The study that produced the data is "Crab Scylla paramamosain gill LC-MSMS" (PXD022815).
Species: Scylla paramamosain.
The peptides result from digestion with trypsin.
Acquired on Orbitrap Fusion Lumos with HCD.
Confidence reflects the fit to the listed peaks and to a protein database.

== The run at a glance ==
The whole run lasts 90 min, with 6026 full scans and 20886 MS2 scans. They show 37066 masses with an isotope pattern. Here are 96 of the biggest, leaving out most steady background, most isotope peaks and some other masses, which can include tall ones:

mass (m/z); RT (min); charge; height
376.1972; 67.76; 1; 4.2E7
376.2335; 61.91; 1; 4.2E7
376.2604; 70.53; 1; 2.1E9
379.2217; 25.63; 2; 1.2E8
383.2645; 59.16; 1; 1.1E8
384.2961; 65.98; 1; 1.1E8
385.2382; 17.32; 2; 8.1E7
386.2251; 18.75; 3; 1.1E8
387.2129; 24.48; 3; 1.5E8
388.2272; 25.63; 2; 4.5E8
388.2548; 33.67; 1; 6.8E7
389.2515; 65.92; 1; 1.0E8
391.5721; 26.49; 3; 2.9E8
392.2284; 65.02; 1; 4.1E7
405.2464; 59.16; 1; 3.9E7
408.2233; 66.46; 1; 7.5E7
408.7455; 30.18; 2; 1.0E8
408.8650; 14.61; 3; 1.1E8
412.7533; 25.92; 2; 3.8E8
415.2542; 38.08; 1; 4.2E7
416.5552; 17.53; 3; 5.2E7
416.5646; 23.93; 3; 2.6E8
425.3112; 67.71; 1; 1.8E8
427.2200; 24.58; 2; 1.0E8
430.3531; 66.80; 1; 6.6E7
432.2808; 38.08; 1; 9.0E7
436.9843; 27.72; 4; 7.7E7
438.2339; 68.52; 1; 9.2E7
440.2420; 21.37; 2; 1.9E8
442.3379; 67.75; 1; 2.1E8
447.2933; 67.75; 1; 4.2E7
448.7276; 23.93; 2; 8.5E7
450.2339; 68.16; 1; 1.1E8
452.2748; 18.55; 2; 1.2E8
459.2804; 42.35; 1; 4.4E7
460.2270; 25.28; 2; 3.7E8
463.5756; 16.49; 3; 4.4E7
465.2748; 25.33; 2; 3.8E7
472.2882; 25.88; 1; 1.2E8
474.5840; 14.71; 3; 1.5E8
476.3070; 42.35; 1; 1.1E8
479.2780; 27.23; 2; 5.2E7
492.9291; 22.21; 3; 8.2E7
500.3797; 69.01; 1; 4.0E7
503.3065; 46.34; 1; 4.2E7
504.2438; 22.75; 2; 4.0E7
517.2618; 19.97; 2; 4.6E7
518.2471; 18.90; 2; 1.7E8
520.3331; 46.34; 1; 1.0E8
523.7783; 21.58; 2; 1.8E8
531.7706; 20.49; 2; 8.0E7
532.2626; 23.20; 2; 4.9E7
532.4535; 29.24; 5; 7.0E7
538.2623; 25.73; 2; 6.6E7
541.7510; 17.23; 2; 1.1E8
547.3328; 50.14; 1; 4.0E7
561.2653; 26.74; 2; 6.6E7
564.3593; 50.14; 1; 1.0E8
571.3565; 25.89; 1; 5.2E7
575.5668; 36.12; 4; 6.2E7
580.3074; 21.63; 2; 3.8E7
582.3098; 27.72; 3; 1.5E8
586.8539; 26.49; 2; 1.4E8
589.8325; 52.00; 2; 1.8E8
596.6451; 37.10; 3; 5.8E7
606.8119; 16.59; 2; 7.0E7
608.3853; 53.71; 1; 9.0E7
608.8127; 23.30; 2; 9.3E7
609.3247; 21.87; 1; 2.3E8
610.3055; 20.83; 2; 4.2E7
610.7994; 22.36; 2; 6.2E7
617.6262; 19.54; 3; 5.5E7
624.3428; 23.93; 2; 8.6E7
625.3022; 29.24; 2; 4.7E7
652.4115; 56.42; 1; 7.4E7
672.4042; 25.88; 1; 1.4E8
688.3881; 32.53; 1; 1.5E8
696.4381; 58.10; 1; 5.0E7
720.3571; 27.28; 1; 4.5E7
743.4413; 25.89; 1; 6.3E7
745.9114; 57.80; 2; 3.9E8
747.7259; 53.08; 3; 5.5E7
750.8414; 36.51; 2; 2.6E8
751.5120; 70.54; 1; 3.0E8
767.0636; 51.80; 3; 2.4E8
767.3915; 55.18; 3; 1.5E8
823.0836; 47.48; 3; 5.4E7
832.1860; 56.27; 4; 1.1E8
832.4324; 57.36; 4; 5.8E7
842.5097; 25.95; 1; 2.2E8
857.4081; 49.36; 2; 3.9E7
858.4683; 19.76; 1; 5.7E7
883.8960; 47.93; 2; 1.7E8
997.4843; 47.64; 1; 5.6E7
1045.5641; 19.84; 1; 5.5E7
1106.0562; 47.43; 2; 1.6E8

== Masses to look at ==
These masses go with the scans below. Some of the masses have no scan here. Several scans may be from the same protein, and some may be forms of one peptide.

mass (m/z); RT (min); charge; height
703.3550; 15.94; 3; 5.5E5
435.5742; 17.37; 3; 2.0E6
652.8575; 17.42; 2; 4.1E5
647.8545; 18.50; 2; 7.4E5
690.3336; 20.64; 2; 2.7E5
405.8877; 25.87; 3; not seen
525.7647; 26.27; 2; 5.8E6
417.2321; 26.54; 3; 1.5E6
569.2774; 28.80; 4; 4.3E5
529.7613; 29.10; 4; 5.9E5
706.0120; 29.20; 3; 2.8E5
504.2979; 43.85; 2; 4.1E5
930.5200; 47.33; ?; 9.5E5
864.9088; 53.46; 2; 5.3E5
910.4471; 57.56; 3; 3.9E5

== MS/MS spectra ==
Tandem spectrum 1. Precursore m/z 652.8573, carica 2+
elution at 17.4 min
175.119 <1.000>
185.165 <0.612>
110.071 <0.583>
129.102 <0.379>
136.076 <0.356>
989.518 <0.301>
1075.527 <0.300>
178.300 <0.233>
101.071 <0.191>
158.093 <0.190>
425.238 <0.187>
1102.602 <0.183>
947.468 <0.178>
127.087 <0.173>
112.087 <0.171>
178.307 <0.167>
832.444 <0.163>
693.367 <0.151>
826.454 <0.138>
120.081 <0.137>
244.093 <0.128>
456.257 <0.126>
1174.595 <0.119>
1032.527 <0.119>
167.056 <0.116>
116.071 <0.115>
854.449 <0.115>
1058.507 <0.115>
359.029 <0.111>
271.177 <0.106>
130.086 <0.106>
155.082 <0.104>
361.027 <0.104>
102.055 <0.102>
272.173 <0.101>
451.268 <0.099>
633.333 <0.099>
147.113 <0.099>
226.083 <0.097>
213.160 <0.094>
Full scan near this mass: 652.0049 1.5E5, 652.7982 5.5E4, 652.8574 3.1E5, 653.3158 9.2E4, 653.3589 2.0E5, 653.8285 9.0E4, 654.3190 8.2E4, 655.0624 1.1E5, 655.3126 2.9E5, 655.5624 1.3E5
Call: LVQDRNQYLR
ID confidence: 0.99
Source protein: NIPSNAP domain-containing protein (O3P69_006000, A0AAW0U4B8)
Peak identities: 101.071 immonium Q, 112.087 immonium R-NH3, 136.076 immonium Y, 158.093 y(1)-NH3, 175.119 y(1), 185.165 a(2), 213.160 b(2), 244.093 internal-QD, 271.177 y(2)-NH3, 425.238 y(6)^2+, 451.268 y(3), 693.367 y(5), 826.454 a(7), 832.444 y(6)-NH3, 854.449 b(7), 947.468 y(7)-NH3, 1075.527 y(8)-NH3, 1174.595 y(9)-NH3

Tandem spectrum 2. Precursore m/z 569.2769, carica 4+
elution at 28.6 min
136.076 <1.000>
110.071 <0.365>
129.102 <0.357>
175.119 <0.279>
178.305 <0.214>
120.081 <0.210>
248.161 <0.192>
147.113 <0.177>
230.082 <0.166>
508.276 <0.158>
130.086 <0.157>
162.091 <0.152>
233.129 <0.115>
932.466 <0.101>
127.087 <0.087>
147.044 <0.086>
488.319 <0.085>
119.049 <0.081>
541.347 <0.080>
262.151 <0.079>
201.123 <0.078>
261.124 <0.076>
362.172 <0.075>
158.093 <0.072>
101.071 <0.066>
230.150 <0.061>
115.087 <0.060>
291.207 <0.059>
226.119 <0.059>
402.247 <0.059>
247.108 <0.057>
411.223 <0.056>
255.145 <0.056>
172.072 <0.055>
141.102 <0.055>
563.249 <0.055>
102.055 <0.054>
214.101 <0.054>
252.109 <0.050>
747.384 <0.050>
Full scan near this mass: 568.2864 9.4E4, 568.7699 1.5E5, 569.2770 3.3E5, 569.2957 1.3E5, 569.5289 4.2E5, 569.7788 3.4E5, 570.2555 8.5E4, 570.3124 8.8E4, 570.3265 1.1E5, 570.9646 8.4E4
Call: GNVDGRWSHDLYQGGGGGGGGLR as its M+2 isotope
ID confidence: 0.40
Source protein: RRM domain-containing protein (O3P69_005389, A0AAW0UC70), if the peptide is right
Peak identities: 101.071 immonium Q, 110.071 immonium H, 136.076 immonium Y, 158.093 y(1)-NH3, 172.072 b(2), 175.119 y(1), 402.247 y(4)

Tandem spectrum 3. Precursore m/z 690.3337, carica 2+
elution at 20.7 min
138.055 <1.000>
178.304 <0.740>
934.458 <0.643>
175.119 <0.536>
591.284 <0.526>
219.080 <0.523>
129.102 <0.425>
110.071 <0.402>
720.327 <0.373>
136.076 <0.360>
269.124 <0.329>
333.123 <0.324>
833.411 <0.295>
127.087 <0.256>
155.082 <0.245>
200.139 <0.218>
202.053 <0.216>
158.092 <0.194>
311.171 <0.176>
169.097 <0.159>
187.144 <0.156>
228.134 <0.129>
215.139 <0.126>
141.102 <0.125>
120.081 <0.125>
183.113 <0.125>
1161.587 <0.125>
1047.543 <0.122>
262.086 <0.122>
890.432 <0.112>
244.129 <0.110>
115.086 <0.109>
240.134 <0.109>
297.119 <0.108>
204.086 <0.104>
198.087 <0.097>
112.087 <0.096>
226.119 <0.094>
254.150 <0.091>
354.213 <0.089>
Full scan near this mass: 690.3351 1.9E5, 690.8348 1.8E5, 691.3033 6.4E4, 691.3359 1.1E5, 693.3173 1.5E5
Call: AM[Oxidation]NITIEGGASSGR
ID confidence: 0.99
Source protein: RRM domain-containing protein (O3P69_005389, A0AAW0UC70)
Peak identities: 112.087 immonium R-NH3, 155.082 b(2)-CH4SO, 158.092 y(1)-NH3, 175.119 y(1), 219.080 b(2), 269.124 b(3)-CH4SO, 333.123 b(3), 591.284 y(7), 720.327 y(8), 833.411 y(9), 934.458 y(10), 1047.543 y(11), 1161.587 y(12)

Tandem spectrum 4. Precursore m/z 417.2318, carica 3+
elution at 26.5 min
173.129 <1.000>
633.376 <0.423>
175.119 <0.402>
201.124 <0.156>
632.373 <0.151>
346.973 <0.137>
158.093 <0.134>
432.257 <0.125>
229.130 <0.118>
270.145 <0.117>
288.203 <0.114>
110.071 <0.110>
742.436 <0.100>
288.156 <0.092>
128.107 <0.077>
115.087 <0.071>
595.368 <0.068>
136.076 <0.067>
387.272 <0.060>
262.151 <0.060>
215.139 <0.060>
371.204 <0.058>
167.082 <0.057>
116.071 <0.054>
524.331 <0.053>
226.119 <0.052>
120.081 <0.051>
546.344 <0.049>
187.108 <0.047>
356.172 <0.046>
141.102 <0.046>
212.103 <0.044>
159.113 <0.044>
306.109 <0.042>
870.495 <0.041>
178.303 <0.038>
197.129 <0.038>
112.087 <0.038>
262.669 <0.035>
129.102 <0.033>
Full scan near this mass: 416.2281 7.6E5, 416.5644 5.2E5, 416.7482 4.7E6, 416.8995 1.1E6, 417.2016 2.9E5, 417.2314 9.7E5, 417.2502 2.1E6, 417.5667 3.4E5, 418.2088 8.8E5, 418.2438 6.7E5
Call: APNPQFAHVLR
ID confidence: 0.99
Source protein: Elongation factor 1-beta (O3P69_002628, A0AAW0UM69)
Peak identities: 110.071 immonium H, 112.087 immonium R-NH3, 120.081 immonium F, 141.102 a(2), 158.093 y(1)-NH3, 175.119 y(1), 262.669 y(4)^2+, 288.203 y(2), 356.172 internal-FAH, 387.272 y(3), 524.331 y(4), 595.368 y(5), 742.436 y(6), 870.495 y(7)

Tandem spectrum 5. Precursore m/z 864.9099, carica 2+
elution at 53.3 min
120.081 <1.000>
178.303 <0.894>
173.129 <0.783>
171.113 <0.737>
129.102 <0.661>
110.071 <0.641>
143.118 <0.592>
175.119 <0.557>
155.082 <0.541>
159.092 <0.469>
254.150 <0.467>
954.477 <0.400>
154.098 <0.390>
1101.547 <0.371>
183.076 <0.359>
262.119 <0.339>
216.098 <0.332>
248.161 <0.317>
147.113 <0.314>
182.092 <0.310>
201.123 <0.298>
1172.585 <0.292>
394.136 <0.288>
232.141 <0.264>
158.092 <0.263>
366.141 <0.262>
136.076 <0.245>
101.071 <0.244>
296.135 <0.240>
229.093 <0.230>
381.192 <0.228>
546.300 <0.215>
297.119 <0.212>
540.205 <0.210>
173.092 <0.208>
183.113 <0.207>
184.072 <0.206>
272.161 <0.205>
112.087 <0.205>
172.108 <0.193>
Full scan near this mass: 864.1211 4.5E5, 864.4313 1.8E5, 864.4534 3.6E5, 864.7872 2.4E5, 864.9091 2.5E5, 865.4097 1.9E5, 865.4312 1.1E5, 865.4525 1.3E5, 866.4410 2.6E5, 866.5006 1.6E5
Call: QANNEAFGGFFSQVGR
ID confidence: 0.90
Source protein: NIPSNAP domain-containing protein (O3P69_006000, A0AAW0U4B8)
Peak identities: 101.071 a(1), 112.087 immonium R-NH3, 120.081 immonium F, 158.092 y(1)-NH3, 172.108 a(2), 175.119 y(1), 182.092 b(2)-H2O, 183.076 b(2)-NH3, 232.141 y(2), 262.119 internal-FGG, 296.135 b(3)-H2O, 297.119 b(3)-NH3, 540.205 b(5)-NH3, 546.300 y(5), 954.477 y(9), 1101.547 y(10), 1172.585 y(11)

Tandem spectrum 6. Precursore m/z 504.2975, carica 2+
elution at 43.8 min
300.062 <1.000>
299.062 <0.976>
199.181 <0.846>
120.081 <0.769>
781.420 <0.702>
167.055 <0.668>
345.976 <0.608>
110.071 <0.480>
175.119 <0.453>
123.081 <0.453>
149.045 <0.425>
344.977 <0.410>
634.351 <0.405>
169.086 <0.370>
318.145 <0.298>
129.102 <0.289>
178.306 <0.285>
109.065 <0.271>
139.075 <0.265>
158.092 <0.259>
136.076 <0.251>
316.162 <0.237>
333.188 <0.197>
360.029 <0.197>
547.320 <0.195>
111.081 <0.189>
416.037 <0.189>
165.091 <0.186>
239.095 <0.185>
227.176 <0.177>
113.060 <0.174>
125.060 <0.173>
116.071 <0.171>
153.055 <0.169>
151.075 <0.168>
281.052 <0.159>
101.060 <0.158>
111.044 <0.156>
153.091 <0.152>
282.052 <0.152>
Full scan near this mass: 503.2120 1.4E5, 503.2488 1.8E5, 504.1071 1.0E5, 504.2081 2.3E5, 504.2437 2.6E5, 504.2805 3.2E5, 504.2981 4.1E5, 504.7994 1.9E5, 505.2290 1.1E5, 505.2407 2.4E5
Call: LIFSTITGR
ID confidence: 0.99
Source protein: 26S proteasome regulatory subunit 6B (O3P69_006803, A0AAW0U2W7)
Peak identities: 120.081 immonium F, 158.092 y(1)-NH3, 175.119 y(1), 199.181 a(2), 227.176 b(2), 316.162 y(3)-NH3, 333.188 y(3), 547.320 y(5), 634.351 y(6), 781.420 y(7)

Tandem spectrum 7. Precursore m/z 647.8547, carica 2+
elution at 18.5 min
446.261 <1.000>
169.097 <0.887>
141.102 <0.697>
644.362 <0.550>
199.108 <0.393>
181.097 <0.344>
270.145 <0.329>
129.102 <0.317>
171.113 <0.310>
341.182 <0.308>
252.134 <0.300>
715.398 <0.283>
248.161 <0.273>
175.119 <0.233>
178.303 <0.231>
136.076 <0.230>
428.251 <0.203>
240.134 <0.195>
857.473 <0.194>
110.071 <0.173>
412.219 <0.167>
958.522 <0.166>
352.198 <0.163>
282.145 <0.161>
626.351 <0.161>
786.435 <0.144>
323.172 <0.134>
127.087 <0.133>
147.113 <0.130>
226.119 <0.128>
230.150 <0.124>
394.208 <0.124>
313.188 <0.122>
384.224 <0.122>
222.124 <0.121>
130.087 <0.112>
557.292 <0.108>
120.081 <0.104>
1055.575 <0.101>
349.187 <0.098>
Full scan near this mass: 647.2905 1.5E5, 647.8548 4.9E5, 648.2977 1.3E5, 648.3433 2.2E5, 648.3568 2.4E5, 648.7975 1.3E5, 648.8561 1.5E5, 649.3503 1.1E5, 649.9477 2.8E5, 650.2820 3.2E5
Call: APAPTAAAPTPTTK
ID confidence: 0.99
Source protein: Glycogen debranching enzyme (O3P69_011987, A0AAW0SI32)
Peak identities: 129.102 y(1)-H2O, 130.087 y(1)-NH3, 141.102 a(2), 147.113 y(1), 169.097 b(2), 171.113 internal-PT-CO, 181.097 internal-PT-H2O, 199.108 internal-PT, 222.124 b(3)-H2O, 230.150 y(2)-H2O, 240.134 b(3), 248.161 y(2), 252.134 internal-APT-H2O, 270.145 internal-APT, 341.182 internal-APTA, 412.219 internal-PTAAA, 428.251 y(4)-H2O, 446.261 y(4), 626.351 y(6)-H2O, 644.362 y(6), 715.398 y(7), 786.435 y(8), 857.473 y(9), 958.522 y(10), 1055.575 y(11)

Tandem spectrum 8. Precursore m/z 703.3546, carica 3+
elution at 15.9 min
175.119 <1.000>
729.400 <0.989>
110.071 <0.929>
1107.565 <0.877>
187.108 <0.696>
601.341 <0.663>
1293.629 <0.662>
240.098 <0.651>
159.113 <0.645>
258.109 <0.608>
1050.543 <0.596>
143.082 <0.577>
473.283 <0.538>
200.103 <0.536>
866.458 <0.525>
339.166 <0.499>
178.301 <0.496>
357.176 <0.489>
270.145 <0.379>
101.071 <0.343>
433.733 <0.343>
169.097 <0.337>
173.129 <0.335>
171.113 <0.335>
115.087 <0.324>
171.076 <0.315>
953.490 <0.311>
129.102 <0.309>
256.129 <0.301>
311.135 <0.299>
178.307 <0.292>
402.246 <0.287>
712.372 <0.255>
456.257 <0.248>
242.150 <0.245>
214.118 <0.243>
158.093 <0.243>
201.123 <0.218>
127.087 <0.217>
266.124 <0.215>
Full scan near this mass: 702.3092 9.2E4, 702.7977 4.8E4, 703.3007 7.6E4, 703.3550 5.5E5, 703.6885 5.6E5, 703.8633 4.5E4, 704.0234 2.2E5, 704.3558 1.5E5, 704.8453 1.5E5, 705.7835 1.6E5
Call: VSSTVAAAQGEGPSHQQAQVR
ID confidence: 0.99
Source protein: Glycogen debranching enzyme (O3P69_011987, A0AAW0SI32)
Peak identities: 101.071 immonium Q, 110.071 immonium H, 115.087 internal-AA-CO, 143.082 internal-AA, 158.093 y(1)-NH3, 159.113 a(2), 169.097 b(2)-H2O, 171.113 internal-VA, 173.129 internal-TV-CO, 175.119 y(1), 187.108 b(2), 200.103 internal-AQ, 201.123 internal-TV, 214.118 internal-AAA, 242.150 internal-VAA, 256.129 b(3)-H2O, 266.124 internal-HQ, 357.176 b(4)-H2O, 402.246 y(3), 433.733 y(7)^2+, 456.257 y(4)-NH3, 473.283 y(4), 601.341 y(5), 712.372 y(6)-NH3, 729.400 y(6), 866.458 y(7), 953.490 y(8), 1050.543 y(9), 1107.565 y(10), 1293.629 y(12)

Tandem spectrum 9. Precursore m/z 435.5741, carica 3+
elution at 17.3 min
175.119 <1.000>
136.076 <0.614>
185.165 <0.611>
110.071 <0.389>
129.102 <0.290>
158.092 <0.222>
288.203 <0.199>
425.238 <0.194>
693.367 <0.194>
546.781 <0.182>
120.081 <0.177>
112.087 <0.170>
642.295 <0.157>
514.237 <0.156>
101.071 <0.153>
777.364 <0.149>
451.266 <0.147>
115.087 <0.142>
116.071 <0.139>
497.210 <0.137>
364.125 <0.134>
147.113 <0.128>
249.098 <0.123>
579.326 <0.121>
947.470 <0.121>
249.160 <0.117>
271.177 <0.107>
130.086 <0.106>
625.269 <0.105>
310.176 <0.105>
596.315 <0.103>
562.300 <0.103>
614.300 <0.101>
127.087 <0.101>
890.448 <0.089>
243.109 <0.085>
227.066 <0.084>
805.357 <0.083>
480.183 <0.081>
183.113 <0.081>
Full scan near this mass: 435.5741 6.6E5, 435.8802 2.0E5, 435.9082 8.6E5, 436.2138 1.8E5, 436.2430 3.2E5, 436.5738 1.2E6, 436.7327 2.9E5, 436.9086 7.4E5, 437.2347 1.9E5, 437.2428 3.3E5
The same neutral mass as scan 1, at another charge and at about the same time. Shared peaks include that scan's y(1), y(3), y(5) and y(6)^2+.
Call: LVQDRNQYLR
ID confidence: 0.99
Source protein: NIPSNAP domain-containing protein (O3P69_006000, A0AAW0U4B8)
Peak identities: 101.071 immonium Q, 112.087 immonium R-NH3, 136.076 immonium Y, 158.092 y(1)-NH3, 175.119 y(1), 185.165 a(2), 243.109 internal-NQ, 271.177 y(2)-NH3, 288.203 y(2), 425.238 y(6)^2+, 451.266 y(3), 514.237 internal-QDRN, 546.781 y(8)^2+, 562.300 y(4)-NH3, 579.326 y(4), 596.315 y(9)^2+, 693.367 y(5), 947.470 y(7)-NH3

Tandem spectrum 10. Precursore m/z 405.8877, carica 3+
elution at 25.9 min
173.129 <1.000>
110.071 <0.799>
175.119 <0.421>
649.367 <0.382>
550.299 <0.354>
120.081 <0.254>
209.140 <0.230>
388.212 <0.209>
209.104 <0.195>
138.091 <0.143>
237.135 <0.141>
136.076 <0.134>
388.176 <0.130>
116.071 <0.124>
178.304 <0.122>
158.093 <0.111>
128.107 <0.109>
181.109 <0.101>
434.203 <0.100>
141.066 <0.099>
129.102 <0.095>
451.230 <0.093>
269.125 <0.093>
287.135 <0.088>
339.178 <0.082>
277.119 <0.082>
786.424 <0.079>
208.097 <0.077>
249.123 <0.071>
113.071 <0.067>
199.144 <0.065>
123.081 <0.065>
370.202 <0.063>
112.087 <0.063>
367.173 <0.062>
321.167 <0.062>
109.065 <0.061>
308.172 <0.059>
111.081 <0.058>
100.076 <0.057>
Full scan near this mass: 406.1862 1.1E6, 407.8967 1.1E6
Call: SLGTAHVVFER
ID confidence: 0.99
Source protein: RRM domain-containing protein (O3P69_005389, A0AAW0UC70)
Peak identities: 110.071 immonium H, 112.087 immonium R-NH3, 120.081 immonium F, 158.093 y(1)-NH3, 173.129 a(2), 175.119 y(1), 181.109 internal-AH-CO, 199.144 internal-VV, 209.104 internal-AH, 209.140 internal-HV-CO, 237.135 internal-HV, 249.123 internal-FE-CO, 277.119 internal-FE, 287.135 y(2)-NH3, 308.172 internal-AHV, 367.173 internal-GTAH, 434.203 y(3)-NH3, 451.230 y(3), 550.299 y(4), 649.367 y(5), 786.424 y(6)

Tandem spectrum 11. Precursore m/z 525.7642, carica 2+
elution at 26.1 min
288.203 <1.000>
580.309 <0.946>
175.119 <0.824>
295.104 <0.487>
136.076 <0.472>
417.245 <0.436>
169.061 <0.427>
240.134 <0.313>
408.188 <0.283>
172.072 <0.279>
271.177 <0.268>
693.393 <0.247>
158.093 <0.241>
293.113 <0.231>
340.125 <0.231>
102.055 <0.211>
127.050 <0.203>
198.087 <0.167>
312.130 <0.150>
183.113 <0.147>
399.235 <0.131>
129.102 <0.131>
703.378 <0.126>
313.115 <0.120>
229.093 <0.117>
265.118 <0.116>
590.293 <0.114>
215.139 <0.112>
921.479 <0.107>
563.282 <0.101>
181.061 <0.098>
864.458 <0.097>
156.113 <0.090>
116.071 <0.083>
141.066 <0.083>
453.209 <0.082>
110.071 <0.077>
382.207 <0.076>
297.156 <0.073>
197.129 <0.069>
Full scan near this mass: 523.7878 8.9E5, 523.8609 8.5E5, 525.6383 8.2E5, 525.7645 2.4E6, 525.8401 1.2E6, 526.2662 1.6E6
Call: EGGNIYEIR
ID confidence: 0.99
Source protein: NIPSNAP domain-containing protein (O3P69_006000, A0AAW0U4B8)
Peak identities: 102.055 a(1), 136.076 immonium Y, 158.093 y(1)-NH3, 169.061 b(2)-H2O, 172.072 internal-GN, 175.119 y(1), 229.093 internal-GGN, 265.118 internal-YE-CO, 271.177 y(2)-NH3, 288.203 y(2), 293.113 internal-YE, 340.125 b(4)-H2O, 399.235 y(3)-H2O, 417.245 y(3), 453.209 b(5)-H2O, 563.282 y(4)-NH3, 580.309 y(4), 693.393 y(5), 864.458 y(7), 921.479 y(8)

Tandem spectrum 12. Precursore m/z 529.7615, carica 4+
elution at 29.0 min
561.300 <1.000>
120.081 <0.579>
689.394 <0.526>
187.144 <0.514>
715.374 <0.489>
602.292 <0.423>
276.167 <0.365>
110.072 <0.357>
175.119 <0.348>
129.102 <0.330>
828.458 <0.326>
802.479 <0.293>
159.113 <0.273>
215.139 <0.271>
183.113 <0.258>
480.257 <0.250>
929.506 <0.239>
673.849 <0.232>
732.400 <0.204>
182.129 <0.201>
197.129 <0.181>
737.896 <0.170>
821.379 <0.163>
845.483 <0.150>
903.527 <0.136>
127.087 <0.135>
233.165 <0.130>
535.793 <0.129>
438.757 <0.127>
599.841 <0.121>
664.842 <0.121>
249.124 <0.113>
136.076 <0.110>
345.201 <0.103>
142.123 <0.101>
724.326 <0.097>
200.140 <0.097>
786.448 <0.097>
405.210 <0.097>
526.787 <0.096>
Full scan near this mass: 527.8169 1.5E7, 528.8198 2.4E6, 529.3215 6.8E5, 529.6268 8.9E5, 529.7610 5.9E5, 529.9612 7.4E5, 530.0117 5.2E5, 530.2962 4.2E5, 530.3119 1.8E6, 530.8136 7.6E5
Call: QVSVFTNHPERPEDGFTR
ID confidence: 0.90
Source protein: Glycogen debranching enzyme (O3P69_011987, A0AAW0SI32)
Peak identities: 110.072 immonium H, 120.081 immonium F, 175.119 y(1), 200.140 a(2), 276.167 y(2), 480.257 y(4), 561.300 b(5), 602.292 y(10)^2+, 724.326 y(6), 821.379 y(7)

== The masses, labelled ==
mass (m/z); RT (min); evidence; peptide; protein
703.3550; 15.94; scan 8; VSSTVAAAQGEGPSHQQAQVR; Glycogen debranching enzyme (A0AAW0SI32)
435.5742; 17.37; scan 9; LVQDRNQYLR; NIPSNAP domain-containing protein (A0AAW0U4B8)
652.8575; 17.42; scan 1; LVQDRNQYLR; NIPSNAP domain-containing protein (A0AAW0U4B8)
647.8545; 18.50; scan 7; APAPTAAAPTPTTK; Glycogen debranching enzyme (A0AAW0SI32)
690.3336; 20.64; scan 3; AM[Oxidation]NITIEGGASSGR; RRM domain-containing protein (A0AAW0UC70)
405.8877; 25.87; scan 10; SLGTAHVVFER; RRM domain-containing protein (A0AAW0UC70)
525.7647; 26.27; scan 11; EGGNIYEIR; NIPSNAP domain-containing protein (A0AAW0U4B8)
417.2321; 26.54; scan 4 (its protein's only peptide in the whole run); APNPQFAHVLR; Elongation factor 1-beta (A0AAW0UM69) (rests on one peptide)
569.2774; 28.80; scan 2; GNVDGRWSHDLYQGGGGGGGGLR as its M+2 isotope (only a guess); RRM domain-containing protein (A0AAW0UC70), if the peptide is right
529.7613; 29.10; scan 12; QVSVFTNHPERPEDGFTR; Glycogen debranching enzyme (A0AAW0SI32)
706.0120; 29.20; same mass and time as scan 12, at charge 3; QVSVFTNHPERPEDGFTR; Glycogen debranching enzyme (A0AAW0SI32)
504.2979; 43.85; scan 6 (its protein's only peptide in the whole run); LIFSTITGR; 26S proteasome regulatory subunit 6B (A0AAW0U2W7) (rests on one peptide)
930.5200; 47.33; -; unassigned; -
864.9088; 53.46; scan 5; QANNEAFGGFFSQVGR; NIPSNAP domain-containing protein (A0AAW0U4B8)
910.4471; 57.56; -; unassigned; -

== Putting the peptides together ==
- Scans 1, 5, 9 and 11: 3 peptides of NIPSNAP domain-containing protein (O3P69_006000, A0AAW0U4B8). These scans cover residues 147-156, 176-184 and 208-223 of its 280 residues.
- Scans 3 and 10: 2 peptides of RRM domain-containing protein (O3P69_005389, A0AAW0UC70). These scans cover residues 144-154 and 174-187 of its 260 residues. Scan 2 may belong here too.
- Scans 7, 8 and 12: 3 peptides of Glycogen debranching enzyme (O3P69_011987, A0AAW0SI32). These scans cover residues 446-480 and 515-532 of its 1953 residues.